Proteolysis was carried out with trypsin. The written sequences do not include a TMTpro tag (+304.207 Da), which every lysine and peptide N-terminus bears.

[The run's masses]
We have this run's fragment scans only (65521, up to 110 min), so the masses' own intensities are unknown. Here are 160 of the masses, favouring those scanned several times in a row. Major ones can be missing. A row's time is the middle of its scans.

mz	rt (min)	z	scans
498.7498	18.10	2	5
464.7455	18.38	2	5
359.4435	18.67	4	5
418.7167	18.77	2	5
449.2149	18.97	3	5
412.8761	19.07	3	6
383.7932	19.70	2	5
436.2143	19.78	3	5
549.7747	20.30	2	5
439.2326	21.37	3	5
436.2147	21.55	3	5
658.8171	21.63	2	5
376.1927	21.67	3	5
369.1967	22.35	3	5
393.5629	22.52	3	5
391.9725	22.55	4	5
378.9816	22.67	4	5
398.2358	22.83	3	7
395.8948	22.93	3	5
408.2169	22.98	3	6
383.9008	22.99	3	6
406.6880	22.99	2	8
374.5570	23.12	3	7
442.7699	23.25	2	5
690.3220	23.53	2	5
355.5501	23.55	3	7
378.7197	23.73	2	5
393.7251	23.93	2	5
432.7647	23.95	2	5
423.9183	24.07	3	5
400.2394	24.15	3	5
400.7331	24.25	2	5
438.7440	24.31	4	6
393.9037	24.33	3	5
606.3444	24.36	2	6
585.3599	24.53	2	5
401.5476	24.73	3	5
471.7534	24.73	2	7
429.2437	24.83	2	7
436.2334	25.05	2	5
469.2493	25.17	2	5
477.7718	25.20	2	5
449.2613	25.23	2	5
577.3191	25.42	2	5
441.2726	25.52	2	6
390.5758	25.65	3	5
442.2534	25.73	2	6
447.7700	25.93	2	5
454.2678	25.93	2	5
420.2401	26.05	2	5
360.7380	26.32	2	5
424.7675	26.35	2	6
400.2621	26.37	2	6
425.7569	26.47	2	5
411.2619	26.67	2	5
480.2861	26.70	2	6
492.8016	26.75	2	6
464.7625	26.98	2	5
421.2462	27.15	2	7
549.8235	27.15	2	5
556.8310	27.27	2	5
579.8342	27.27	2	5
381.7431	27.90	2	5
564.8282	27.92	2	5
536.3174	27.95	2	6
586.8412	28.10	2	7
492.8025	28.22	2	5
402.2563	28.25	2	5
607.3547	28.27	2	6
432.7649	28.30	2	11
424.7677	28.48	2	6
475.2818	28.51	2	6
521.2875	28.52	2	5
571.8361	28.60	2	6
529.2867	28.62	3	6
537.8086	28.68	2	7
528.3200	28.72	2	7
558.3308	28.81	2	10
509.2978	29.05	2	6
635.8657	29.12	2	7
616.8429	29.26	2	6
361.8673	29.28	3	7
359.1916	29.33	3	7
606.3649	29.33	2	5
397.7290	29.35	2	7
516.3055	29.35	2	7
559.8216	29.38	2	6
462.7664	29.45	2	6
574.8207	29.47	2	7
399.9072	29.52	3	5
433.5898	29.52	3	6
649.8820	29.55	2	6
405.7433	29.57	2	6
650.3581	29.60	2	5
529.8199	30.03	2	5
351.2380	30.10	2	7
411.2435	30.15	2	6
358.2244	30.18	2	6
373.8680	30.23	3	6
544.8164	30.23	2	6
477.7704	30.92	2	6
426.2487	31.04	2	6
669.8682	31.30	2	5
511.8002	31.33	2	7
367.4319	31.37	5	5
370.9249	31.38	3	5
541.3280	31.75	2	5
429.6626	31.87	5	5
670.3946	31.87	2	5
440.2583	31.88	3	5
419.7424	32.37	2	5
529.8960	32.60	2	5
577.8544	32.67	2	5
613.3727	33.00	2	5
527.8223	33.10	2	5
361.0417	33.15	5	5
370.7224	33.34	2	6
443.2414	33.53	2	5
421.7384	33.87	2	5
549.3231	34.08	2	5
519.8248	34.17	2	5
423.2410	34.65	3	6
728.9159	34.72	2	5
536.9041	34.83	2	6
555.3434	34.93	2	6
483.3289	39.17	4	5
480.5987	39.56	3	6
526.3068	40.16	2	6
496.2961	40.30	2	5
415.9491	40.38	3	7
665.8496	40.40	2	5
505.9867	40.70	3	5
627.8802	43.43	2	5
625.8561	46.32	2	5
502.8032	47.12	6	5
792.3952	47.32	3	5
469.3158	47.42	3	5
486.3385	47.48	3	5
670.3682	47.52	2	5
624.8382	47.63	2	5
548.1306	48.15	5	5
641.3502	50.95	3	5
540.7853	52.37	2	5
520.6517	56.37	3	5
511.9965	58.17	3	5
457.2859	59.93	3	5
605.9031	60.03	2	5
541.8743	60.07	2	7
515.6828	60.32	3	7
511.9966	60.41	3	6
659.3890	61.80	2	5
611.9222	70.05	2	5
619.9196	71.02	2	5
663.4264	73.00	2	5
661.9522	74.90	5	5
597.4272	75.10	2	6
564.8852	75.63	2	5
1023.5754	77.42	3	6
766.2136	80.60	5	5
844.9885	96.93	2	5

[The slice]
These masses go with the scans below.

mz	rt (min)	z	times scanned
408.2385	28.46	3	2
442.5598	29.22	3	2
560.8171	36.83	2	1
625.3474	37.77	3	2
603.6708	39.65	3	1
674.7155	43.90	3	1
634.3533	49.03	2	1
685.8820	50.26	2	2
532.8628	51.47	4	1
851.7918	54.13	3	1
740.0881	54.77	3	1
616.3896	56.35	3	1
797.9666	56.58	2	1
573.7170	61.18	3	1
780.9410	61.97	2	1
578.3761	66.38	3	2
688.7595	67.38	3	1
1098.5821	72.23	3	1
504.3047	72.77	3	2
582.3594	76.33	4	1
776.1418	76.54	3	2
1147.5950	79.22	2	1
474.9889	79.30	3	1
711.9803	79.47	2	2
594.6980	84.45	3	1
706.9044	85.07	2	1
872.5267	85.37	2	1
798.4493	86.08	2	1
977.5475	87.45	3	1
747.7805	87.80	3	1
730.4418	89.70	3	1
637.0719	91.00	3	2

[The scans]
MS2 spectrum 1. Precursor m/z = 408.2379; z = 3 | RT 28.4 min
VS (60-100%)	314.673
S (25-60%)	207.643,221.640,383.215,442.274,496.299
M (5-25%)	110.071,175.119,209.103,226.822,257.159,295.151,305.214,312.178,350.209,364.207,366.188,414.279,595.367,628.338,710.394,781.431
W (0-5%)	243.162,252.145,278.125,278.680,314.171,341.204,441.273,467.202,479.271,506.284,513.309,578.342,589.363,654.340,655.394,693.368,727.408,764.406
Interpretation: HADVLAHR
ID confidence: near certain
Runners-up: none found
Identified fragments: y1 = 175.119, y2 = 312.178, y3 = 383.215, y4 = 496.299, y5 = 595.367, y6 = 710.394, y7 = 781.431, b1 = 442.274, b1++ = 221.640, b2 = 513.309, b2++ = 257.159, b3 = 628.338, b3++ = 314.673, b4 = 727.408, b4++ = 364.207, y2-NH3 = 295.151, y3-NH3 = 366.188, y4-NH3 = 479.271, y5-NH3 = 578.342, y6-NH3 = 693.368, y7-NH3 = 764.406, a1 = 414.279, int(AH) = 209.103, imm H = 110.071, tag ion = 305.214

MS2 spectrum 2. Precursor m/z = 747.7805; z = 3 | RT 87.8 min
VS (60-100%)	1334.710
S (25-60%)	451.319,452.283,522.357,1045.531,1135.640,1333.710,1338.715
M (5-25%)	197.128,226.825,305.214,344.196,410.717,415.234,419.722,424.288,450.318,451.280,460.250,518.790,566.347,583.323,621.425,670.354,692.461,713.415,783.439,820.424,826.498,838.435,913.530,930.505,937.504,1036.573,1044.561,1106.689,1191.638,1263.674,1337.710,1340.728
Interpretation: QFGNSVVVPVFAAVAK
ID confidence: near certain
Runners-up: none found
Identified fragments: y1 = 451.319, y2 = 522.357, y3 = 621.425, y4 = 692.461, y8 = 1106.689, b5 = 838.435, b6 = 937.504, b7 = 1036.573, b8 = 1135.640, b5-H2O = 820.424, int(PVF) = 344.196, int(PVFA) = 415.234, tag ion = 305.214

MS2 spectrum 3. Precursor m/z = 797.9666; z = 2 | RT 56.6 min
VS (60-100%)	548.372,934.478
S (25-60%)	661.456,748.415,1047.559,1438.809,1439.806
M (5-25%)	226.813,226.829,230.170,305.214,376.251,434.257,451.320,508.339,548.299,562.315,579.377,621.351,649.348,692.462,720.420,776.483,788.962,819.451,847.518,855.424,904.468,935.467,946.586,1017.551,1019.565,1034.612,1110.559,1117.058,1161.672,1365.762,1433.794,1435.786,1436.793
Interpretation: ENTVADLPK
ID confidence: near certain
Runners-up: none found
Identified fragments: y1 = 451.320, y2 = 548.372, y3 = 661.456, y4 = 776.483, y5 = 847.518, y6 = 946.586, y8 = 1161.672, b1 = 434.257, b2 = 548.299, b3 = 649.348, b4 = 748.415, b5 = 819.451, b6 = 934.478, b7 = 1047.559, a3 = 621.351, a4 = 720.420, a7 = 1019.565, parent-H2O++ = 788.962, tag ion = 305.214
Probably co-isolated: AADVGADIAGK, charge 2, m/z 798.47; its peaks: y2 = 508.339, b3 = 562.315, y3 = 579.377, y4 = 692.462, b7 = 904.468, b8 = 1017.551, y8 = 1034.612

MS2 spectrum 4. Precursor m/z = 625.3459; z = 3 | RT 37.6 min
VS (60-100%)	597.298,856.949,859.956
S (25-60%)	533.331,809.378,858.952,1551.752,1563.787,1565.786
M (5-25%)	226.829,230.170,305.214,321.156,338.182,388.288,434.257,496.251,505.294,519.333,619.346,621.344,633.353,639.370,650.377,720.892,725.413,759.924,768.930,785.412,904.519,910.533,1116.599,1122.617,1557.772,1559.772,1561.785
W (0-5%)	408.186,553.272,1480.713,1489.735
Interpretation: EAQKPDTASYR
ID confidence: near certain
Runners-up: none found
Identified fragments: y2 = 338.182, y4 = 496.251, y5 = 597.298, y7 = 809.378, y8++ = 621.344, y10++ = 720.892, b1 = 434.257, b2 = 505.294, b3 = 633.353, b4++ = 533.331, b6++ = 639.370, b8++ = 725.413, b9++ = 768.930, y2-NH3 = 321.156, y3-NH3 = 408.186, b9-H2O++ = 759.924, parent-H2O+++ = 619.346, tag ion = 305.214

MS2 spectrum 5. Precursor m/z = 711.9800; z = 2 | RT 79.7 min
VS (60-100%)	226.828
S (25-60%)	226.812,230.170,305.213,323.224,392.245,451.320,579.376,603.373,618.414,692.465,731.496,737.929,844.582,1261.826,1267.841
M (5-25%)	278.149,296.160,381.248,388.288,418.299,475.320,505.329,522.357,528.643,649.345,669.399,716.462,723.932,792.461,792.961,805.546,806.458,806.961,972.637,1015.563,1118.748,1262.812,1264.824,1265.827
Interpretation: SLLLLQK
ID confidence: near certain
Runners-up: none found
Identified fragments: y1 = 451.320, y2 = 579.376, y3 = 692.465, y4 = 805.546, b1 = 392.245, b2 = 505.329, b3 = 618.414, b4 = 731.496, b5 = 844.582, b6 = 972.637, tag ion = 305.213

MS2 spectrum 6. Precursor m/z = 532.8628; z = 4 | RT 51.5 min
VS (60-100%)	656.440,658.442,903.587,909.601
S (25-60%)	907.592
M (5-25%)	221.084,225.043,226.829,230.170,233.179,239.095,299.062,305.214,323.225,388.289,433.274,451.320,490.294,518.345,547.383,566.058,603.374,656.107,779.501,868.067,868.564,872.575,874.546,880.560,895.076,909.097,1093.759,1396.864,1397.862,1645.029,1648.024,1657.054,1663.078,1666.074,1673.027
Interpretation: QGIKPLKK
ID confidence: very likely
Runners-up: none found
Identified fragments: y1 = 451.320, y4 = 1093.759, y4++ = 547.383, y7+++ = 566.058, b1 = 433.274, b2 = 490.294, b3 = 603.374, b4++ = 518.345, tag ion = 305.214

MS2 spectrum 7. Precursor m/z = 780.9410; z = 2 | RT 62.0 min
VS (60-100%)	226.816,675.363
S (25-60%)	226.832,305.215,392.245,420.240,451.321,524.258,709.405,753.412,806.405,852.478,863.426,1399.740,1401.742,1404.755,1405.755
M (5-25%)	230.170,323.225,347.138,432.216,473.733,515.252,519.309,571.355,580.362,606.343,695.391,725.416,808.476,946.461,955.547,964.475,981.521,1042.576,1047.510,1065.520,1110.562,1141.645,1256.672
Interpretation: DVSFVEEK
ID confidence: near certain
Runners-up: none found
Identified fragments: y1 = 451.321, y2 = 580.362, y3 = 709.405, y4 = 808.476, y5 = 955.547, y6 = 1042.576, y7 = 1141.645, b1 = 420.240, b2 = 519.309, b3 = 606.343, b4 = 753.412, b5 = 852.478, b6 = 981.521, b7 = 1110.562, a1 = 392.245, a4 = 725.416, tag ion = 305.215

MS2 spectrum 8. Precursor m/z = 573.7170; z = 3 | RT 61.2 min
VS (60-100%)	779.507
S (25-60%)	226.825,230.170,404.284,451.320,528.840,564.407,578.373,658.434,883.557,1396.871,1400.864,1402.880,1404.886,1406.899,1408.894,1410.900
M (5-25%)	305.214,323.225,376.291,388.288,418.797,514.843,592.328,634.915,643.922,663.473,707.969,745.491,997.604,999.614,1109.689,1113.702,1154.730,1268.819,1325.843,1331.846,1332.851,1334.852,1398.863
Interpretation: VKGYVLK
ID confidence: near certain
Runners-up: none found
Identified fragments: y1 = 451.320, y2 = 564.407, y3 = 663.473, y5 = 883.557, y6++ = 658.434, b1 = 404.284, b2++ = 418.797, b4++ = 528.840, b5++ = 578.373, b6 = 1268.819, b6++ = 634.915, a1 = 376.291, tag ion = 305.214

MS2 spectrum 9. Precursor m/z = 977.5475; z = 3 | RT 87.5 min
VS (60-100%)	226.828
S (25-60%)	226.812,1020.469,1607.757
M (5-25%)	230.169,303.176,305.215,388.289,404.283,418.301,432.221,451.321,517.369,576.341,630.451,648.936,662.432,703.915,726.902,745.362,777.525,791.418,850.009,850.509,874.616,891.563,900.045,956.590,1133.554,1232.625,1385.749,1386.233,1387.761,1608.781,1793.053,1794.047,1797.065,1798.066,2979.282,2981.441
Interpretation: VILFNKPYDVLPQFTDEAGR
ID confidence: near certain
Runners-up: none found
Identified fragments: y3 = 303.176, y4 = 432.221, y9 = 1020.469, y10 = 1133.554, y11 = 1232.625, y14 = 1607.757, b1 = 404.283, b2 = 517.369, b3 = 630.451, b4 = 777.525, b5 = 891.563, b6++ = 662.432, b9++ = 850.009, b10 = 1798.066, tag ion = 305.215, b9++ iso1 = 850.509

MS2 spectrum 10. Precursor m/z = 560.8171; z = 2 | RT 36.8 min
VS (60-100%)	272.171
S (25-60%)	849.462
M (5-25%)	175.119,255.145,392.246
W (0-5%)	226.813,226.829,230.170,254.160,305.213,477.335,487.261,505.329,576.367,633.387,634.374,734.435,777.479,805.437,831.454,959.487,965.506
Interpretation: SLAGTDPR
ID confidence: near certain
Runners-up: none found
Identified fragments: y1 = 175.119, y2 = 272.171, b1 = 392.246, b2 = 505.329, b3 = 576.367, b4 = 633.387, b5 = 734.435, b6 = 849.462, y2-H2O = 254.160, y2-NH3 = 255.145, b6-H2O = 831.454, a2 = 477.335, tag ion = 305.213

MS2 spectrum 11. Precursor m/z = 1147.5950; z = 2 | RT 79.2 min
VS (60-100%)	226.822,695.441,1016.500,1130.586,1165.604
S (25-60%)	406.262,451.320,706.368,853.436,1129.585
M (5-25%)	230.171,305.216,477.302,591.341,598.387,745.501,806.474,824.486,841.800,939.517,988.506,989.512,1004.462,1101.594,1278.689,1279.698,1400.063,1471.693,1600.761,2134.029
Interpretation: TANDFYIPEDEPFK
ID confidence: near certain
Runners-up: none found
Identified fragments: y1 = 451.320, y2 = 598.387, y3 = 695.441, y4 = 824.486, y5 = 939.517, y7 = 1165.604, y8 = 1278.689, b1 = 406.262, b2 = 477.302, b3 = 591.341, b4 = 706.368, b5 = 853.436, b6 = 1016.500, b7 = 1129.585, y4-H2O = 806.474, a6 = 988.506, a7 = 1101.594, tag ion = 305.216, a6 iso1 = 989.512, b7 iso1 = 1130.586, y8 iso1 = 1279.698

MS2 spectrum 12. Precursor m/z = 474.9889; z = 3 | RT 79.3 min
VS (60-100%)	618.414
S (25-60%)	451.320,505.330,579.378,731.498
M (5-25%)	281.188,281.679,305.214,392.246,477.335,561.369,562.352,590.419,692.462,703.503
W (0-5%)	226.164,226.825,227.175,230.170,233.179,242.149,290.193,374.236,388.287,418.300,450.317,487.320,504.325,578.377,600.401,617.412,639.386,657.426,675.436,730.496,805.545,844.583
Same neutral mass as scan 5, at another charge and at about the same time. Recurring here: that scan's b2, b3, b4, b5, y1, y2, y3 and y4.
Interpretation: SLLLLQK
ID confidence: near certain
Runners-up: none found
Identified fragments: y1 = 451.320, y1++ = 226.164, y2 = 579.378, y2++ = 290.193, y3 = 692.462, y4 = 805.545, b1 = 392.246, b2 = 505.330, b3 = 618.414, b4 = 731.498, b5 = 844.583, y2-H2O = 561.369, y2-NH3 = 562.352, y2-NH3++ = 281.679, y3-NH3 = 675.436, b2-H2O = 487.320, b3-H2O = 600.401, a2 = 477.335, a3 = 590.419, a4 = 703.503, int(LL) = 227.175, int(LQ) = 242.149, tag ion = 305.214

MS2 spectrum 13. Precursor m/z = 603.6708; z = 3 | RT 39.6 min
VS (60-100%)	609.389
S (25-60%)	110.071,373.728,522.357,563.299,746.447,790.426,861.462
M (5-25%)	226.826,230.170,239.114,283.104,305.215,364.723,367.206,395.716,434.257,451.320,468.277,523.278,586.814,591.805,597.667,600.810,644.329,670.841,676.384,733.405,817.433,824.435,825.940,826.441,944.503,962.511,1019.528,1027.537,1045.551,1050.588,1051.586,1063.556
Interpretation: EELGGATTHSAK
ID confidence: near certain
Runners-up: none found
Identified fragments: y1 = 451.320, y2 = 522.357, y3 = 609.389, y4 = 746.447, y4++ = 373.728, b1 = 434.257, b2 = 563.299, b3 = 676.384, b4 = 733.405, b5 = 790.426, b6 = 861.462, b7 = 962.511, b8 = 1063.556, b9++ = 600.810, b10++ = 644.329, y4-H2O++ = 364.723, b7-H2O = 944.503, b8-H2O = 1045.551, b9-H2O++ = 591.805, b11-H2O++ = 670.841, parent-H2O+++ = 597.667, int(TH) = 239.114, imm H = 110.071, tag ion = 305.215

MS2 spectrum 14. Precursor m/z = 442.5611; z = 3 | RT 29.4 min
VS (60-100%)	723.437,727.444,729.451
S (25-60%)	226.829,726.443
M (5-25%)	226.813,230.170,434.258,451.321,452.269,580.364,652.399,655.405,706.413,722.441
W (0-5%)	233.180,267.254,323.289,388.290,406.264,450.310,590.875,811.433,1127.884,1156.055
Interpretation: not identified

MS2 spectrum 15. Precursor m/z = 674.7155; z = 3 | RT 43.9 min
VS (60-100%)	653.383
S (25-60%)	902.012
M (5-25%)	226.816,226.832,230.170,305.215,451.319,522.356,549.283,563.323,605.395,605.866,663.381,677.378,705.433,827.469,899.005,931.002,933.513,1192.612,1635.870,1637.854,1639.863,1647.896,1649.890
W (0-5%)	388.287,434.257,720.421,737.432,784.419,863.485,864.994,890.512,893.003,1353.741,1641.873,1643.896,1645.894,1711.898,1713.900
Interpretation: EDKSGIDM[Oxidation]AK
ID confidence: near certain
Runners-up: none found
Identified fragments: y1 = 451.319, y2 = 522.356, y4 = 784.419, y8++ = 737.432, b1 = 434.257, b2 = 549.283, b5++ = 563.323, b7 = 1353.741, b7++ = 677.378, y3-CH4SO = 605.395, y4-CH4SO = 720.421, y8-CH4SO++ = 705.433, parent-CH4SO+++ = 653.383, tag ion = 305.215

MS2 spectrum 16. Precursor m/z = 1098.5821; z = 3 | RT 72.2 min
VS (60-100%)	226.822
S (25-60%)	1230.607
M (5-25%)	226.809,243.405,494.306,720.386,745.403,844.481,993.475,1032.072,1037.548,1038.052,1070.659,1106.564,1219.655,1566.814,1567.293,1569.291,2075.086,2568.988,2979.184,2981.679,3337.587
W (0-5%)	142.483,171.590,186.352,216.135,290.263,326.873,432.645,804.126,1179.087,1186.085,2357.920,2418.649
Interpretation: no reliable match

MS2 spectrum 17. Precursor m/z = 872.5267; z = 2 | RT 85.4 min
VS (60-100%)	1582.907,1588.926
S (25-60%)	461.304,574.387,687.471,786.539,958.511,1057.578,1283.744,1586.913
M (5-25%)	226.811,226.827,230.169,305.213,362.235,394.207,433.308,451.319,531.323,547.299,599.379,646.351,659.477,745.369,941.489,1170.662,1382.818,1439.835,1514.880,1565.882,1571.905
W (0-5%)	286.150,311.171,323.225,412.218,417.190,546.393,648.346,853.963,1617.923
Interpretation: GVLIVPVNTLMQR
ID confidence: near certain
Runners-up: none found
Identified fragments: y4 = 547.299, y5 = 648.346, y8 = 958.511, y9 = 1057.578, y10 = 1170.662, y11 = 1283.744, y12 = 1382.818, b1 = 362.235, b2 = 461.304, b3 = 574.387, b4 = 687.471, b5 = 786.539, y2-NH3 = 286.150, y3-NH3 = 417.190, y6-NH3 = 745.369, y8-NH3 = 941.489, a2 = 433.308, a3 = 546.393, a4 = 659.477, int(PVN) = 311.171, int(PVNT) = 412.218, tag ion = 305.213

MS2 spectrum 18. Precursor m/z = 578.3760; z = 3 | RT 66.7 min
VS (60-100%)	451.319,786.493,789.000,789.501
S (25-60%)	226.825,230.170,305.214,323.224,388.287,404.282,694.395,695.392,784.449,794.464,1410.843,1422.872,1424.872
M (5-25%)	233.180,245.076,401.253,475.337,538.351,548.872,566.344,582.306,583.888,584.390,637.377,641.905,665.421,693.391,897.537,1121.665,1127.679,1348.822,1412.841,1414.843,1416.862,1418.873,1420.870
Interpretation: VKLFADK
ID confidence: near certain
Runners-up: none found
Identified fragments: y1 = 451.319, y2 = 566.344, y3 = 637.377, y4 = 784.449, y5 = 897.537, y6++ = 665.421, b1 = 404.282, b3++ = 475.337, b4++ = 548.872, b5++ = 584.390, b6++ = 641.905, tag ion = 305.214

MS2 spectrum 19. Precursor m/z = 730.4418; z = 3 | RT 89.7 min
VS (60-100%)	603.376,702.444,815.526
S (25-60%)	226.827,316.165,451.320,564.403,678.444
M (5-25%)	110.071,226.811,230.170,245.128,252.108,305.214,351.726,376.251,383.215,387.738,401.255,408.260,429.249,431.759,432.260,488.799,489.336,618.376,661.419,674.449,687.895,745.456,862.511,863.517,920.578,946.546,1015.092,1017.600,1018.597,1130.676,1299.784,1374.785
Interpretation: AINVIPFALMHNLK
ID confidence: near certain
Runners-up: none found
Identified fragments: y1 = 451.320, y2 = 564.403, y3 = 678.444, y4++ = 408.260, y5 = 946.546, y9 = 1374.785, y9++ = 687.895, b1 = 376.251, b2 = 489.336, b3 = 603.376, b4 = 702.444, b5 = 815.526, b8 = 1130.676, y3-NH3 = 661.419, a4 = 674.449, int(PF) = 245.128, int(HN) = 252.108, int(PFA) = 316.165, int(IPFA) = 429.249, imm H = 110.071, tag ion = 305.214

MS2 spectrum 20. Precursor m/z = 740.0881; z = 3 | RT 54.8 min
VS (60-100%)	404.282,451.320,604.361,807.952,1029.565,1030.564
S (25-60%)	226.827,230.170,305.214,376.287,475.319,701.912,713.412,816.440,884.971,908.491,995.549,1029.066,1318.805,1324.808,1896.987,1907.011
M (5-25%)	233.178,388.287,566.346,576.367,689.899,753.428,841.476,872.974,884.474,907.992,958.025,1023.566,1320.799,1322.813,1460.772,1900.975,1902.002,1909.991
Interpretation: VAEPDKEQFDK
ID confidence: near certain
Runners-up: none found
Identified fragments: y1 = 451.320, y2 = 566.346, y3 = 713.412, y4 = 841.476, y6++ = 701.912, y8++ = 807.952, y10++ = 907.992, b1 = 404.282, b2 = 475.319, b3 = 604.361, b5 = 816.440, b8++ = 753.428, b10++ = 884.474, a1 = 376.287, a3 = 576.367, tag ion = 305.214, b10++ iso1 = 884.971, y10++ iso1 = 908.491

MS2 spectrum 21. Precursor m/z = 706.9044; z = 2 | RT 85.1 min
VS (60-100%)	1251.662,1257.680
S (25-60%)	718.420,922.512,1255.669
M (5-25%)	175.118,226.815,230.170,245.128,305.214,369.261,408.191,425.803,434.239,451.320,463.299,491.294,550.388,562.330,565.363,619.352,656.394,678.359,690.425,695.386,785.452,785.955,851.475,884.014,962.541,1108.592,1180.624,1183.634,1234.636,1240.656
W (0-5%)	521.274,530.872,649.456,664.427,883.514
Interpretation: WAGVPFYLR
ID confidence: near certain
Runners-up: none found
Identified fragments: y1 = 175.118, y5 = 695.386, y7 = 851.475, y8 = 922.512, b1 = 491.294, b2 = 562.330, b3 = 619.352, b4 = 718.420, b6 = 962.541, y3-NH3 = 434.239, y5-NH3 = 678.359, a1 = 463.299, a4 = 690.425, int(PFY) = 408.191, int(PFYL) = 521.274, tag ion = 305.214

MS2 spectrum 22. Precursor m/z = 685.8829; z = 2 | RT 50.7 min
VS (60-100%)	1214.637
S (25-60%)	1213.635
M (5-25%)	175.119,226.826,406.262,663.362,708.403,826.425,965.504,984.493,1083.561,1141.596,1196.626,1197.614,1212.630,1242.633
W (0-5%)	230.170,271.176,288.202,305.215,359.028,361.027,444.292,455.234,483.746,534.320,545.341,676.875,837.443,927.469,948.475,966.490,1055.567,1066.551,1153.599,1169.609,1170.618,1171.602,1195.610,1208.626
Interpretation: TQEYTGVLR
ID confidence: near certain
Runners-up: none found
Identified fragments: y1 = 175.119, y2 = 288.202, y4 = 444.292, y5 = 545.341, y6 = 708.403, y7 = 837.443, y8 = 965.504, b1 = 406.262, b2 = 534.320, b3 = 663.362, b4 = 826.425, b5 = 927.469, b6 = 984.493, b7 = 1083.561, y2-NH3 = 271.176, y8-NH3 = 948.475, b6-H2O = 966.490, a7 = 1055.567, parent-H2O++ = 676.875, tag ion = 305.215

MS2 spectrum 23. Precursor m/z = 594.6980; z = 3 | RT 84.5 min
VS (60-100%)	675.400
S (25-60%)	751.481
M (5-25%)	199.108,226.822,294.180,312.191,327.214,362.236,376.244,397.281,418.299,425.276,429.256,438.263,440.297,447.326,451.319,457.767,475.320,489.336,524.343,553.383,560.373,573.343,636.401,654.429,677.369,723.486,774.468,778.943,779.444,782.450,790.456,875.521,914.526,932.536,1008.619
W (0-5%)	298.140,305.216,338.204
Interpretation: no reliable match

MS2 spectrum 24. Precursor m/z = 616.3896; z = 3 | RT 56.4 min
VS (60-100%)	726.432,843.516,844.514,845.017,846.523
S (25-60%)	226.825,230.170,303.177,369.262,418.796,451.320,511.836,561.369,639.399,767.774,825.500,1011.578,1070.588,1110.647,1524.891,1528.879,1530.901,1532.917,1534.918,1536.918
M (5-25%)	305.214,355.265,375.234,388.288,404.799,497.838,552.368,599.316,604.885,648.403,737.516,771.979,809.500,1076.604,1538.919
Interpretation: KVWVSSTK
ID confidence: near certain
Runners-up: none found
Identified fragments: y1 = 451.320, y2 = 552.368, y3 = 639.399, y4 = 726.432, y5 = 825.500, y6 = 1011.578, y7 = 1110.647, b1 = 737.516, b1++ = 369.262, b2++ = 418.796, b3++ = 511.836, b4++ = 561.369, b5++ = 604.885, b6++ = 648.403, tag ion = 305.214

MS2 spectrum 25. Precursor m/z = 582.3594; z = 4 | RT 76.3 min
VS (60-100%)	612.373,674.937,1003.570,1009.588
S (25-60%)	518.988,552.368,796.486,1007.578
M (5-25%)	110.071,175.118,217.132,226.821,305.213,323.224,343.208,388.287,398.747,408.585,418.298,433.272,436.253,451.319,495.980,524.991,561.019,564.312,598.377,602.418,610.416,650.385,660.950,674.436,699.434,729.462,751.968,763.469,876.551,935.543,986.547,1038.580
Interpretation: QMLNKPPLPFTK
ID confidence: near certain
Runners-up: none found
Identified fragments: y1 = 451.319, y2 = 552.368, y3 = 699.434, y4 = 796.486, y4++ = 398.747, b1 = 433.272, b2 = 564.312, b5++ = 612.373, tag ion = 305.213

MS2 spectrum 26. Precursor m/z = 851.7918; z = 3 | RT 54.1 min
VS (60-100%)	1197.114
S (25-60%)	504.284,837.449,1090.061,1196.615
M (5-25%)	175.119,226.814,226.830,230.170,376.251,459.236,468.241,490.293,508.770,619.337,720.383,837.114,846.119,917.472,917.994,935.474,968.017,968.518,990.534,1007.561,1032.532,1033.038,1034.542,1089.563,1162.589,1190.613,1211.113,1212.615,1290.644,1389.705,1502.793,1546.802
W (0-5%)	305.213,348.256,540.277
Interpretation: ANETGGTVIVQGDRPLTYTTR
ID confidence: very likely
Runners-up: none found
Identified fragments: y1 = 175.119, y4 = 540.277, y8 = 1007.561, y8++ = 504.284, y18++ = 968.017, y19++ = 1032.532, y20++ = 1089.563, b1 = 376.251, b2 = 490.293, b3 = 619.337, b4 = 720.383, b7 = 935.474, b8 = 1034.542, b13 = 1546.802, y8-NH3 = 990.534, y10-NH3 = 1162.589, y11-NH3 = 1290.644, y12-NH3 = 1389.705, y13-NH3 = 1502.793, a1 = 348.256, parent-NH3+++ = 846.119, tag ion = 305.213, y18++ iso1 = 968.518, y19++ iso1 = 1033.038, y20++ iso1 = 1090.061

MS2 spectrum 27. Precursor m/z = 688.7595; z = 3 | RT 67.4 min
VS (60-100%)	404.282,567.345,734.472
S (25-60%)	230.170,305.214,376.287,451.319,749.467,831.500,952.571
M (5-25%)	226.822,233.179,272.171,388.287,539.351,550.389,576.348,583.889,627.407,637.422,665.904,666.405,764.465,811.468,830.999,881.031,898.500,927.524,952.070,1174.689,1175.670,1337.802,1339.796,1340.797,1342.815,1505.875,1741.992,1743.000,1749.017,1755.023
Interpretation: VYPFSKPSVK
ID confidence: near certain
Runners-up: none found
Identified fragments: y1 = 451.319, y2 = 550.389, y3 = 637.422, y4 = 734.472, y5++ = 583.889, y6++ = 627.407, y8++ = 749.467, y9++ = 830.999, b1 = 404.282, b2 = 567.345, b4 = 811.468, b5 = 898.500, b6++ = 665.904, a1 = 376.287, a2 = 539.351, int(PFSK) = 764.465, tag ion = 305.214, b6++ iso1 = 666.405, y9++ iso1 = 831.500

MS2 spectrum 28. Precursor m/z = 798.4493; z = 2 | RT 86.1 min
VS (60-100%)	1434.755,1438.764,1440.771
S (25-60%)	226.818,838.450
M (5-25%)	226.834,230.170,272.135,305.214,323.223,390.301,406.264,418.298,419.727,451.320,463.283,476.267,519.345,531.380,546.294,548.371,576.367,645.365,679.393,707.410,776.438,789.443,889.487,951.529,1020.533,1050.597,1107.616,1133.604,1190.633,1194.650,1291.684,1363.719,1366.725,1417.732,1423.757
Interpretation: TGLMMLVGSINR
ID confidence: near certain
Runners-up: none found
Identified fragments: y5 = 546.294, y6 = 645.365, y8 = 889.487, y9 = 1020.533, y10 = 1133.604, y11 = 1190.633, b1 = 406.264, b2 = 463.283, b3 = 576.367, b4 = 707.410, b5 = 838.450, b6 = 951.529, b7 = 1050.597, b8 = 1107.616, b9 = 1194.650, y2-NH3 = 272.135, a3 = 548.371, parent-H2O++ = 789.443, tag ion = 305.214

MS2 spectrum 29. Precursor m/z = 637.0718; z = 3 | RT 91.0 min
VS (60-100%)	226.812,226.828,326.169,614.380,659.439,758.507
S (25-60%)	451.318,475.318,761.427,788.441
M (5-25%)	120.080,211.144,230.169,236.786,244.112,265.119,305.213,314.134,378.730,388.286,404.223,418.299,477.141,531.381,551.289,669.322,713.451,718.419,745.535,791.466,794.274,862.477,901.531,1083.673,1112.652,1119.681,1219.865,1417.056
Interpretation: LIQVPLDLVYK
ID confidence: near certain
Runners-up: none found
Identified fragments: y1 = 451.318, y2 = 614.380, y3 = 713.451, b1 = 418.299, b2 = 531.381, b3 = 659.439, b4 = 758.507, b7 = 1083.673, int(PLD) = 326.169, tag ion = 305.213

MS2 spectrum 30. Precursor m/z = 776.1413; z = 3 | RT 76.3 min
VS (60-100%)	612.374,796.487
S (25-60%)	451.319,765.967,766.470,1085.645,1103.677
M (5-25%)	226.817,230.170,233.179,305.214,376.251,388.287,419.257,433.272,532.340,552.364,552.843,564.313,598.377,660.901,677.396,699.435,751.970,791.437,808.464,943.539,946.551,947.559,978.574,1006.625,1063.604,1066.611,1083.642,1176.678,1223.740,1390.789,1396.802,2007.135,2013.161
Same neutral mass as scan 25, at another charge and at about the same time. The peaks in common include scan 25's b1, b2, b5++, y1, y2, y3 and y4.
Interpretation: QMLNKPPLPFTK
ID confidence: near certain
Runners-up: none found
Identified fragments: y1 = 451.319, y2 = 552.364, y3 = 699.435, y4 = 796.487, y6 = 1006.625, y7 = 1103.677, b1 = 433.272, b2 = 564.313, b3 = 677.396, b4 = 791.437, b5 = 1223.740, b5++ = 612.374, b6++ = 660.901, b8++ = 765.967, tag ion = 305.214, b8++ iso1 = 766.470

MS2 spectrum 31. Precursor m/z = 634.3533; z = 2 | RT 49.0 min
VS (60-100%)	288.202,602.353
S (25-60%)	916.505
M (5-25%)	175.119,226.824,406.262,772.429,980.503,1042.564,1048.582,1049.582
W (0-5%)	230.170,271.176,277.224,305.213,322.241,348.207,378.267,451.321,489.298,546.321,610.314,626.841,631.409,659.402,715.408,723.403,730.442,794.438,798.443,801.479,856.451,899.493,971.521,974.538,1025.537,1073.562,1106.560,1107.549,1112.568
Interpretation: TM[Oxidation]GIAADIR
ID confidence: near certain
Runners-up: none found
Identified fragments: y1 = 175.119, y2 = 288.202, y7 = 715.408, b1 = 406.262, b3 = 610.314, b4 = 723.403, b5 = 794.438, b7 = 980.503, y2-NH3 = 271.176, y8-CH4SO = 798.443, b2-CH4SO = 489.298, b3-CH4SO = 546.321, b4-CH4SO = 659.402, b5-CH4SO = 730.442, b6-CH4SO = 801.479, b7-CH4SO = 916.505, a1 = 378.267, parent-CH4SO++ = 602.353, tag ion = 305.213

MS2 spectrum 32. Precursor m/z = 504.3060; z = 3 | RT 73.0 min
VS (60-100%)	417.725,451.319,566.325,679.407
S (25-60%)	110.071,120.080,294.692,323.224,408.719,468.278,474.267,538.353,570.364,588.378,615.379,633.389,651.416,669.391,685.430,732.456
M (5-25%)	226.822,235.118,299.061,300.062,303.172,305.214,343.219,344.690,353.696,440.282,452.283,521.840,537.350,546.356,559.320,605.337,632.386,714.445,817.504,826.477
Interpretation: FNLFPHK
ID confidence: near certain
Runners-up: none found
Identified fragments: y1 = 451.319, y2 = 588.378, y2++ = 294.692, y3 = 685.430, y3++ = 343.219, b1 = 452.283, b2 = 566.325, b3 = 679.407, b4 = 826.477, y2-H2O = 570.364, a3 = 651.416, int(PH) = 235.118, imm H = 110.071, imm F = 120.080, tag ion = 305.214

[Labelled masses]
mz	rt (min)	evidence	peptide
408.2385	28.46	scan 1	HADVLAHR
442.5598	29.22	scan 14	not assigned
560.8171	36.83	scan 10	SLAGTDPR
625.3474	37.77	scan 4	EAQKPDTASYR
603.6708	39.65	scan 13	EELGGATTHSAK
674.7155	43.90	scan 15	EDKSGIDM[Oxidation]AK
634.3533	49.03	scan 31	TM[Oxidation]GIAADIR
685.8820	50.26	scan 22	TQEYTGVLR
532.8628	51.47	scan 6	QGIKPLKK
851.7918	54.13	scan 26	ANETGGTVIVQGDRPLTYTTR
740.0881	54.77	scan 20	VAEPDKEQFDK
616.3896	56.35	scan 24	KVWVSSTK
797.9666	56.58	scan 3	ENTVADLPK
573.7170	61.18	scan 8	VKGYVLK
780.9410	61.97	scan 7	DVSFVEEK
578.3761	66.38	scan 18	VKLFADK
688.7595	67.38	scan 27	VYPFSKPSVK
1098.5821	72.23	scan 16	not assigned
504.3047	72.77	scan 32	FNLFPHK
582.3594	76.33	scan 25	QMLNKPPLPFTK
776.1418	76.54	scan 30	QMLNKPPLPFTK
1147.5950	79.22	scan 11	TANDFYIPEDEPFK
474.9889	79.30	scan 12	SLLLLQK
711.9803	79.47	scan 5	SLLLLQK
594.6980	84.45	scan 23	not assigned
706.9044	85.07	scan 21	WAGVPFYLR
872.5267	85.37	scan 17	GVLIVPVNTLMQR
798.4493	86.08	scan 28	TGLMMLVGSINR
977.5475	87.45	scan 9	VILFNKPYDVLPQFTDEAGR
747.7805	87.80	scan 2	QFGNSVVVPVFAAVAK
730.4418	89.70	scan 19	AINVIPFALMHNLK
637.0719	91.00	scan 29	LIQVPLDLVYK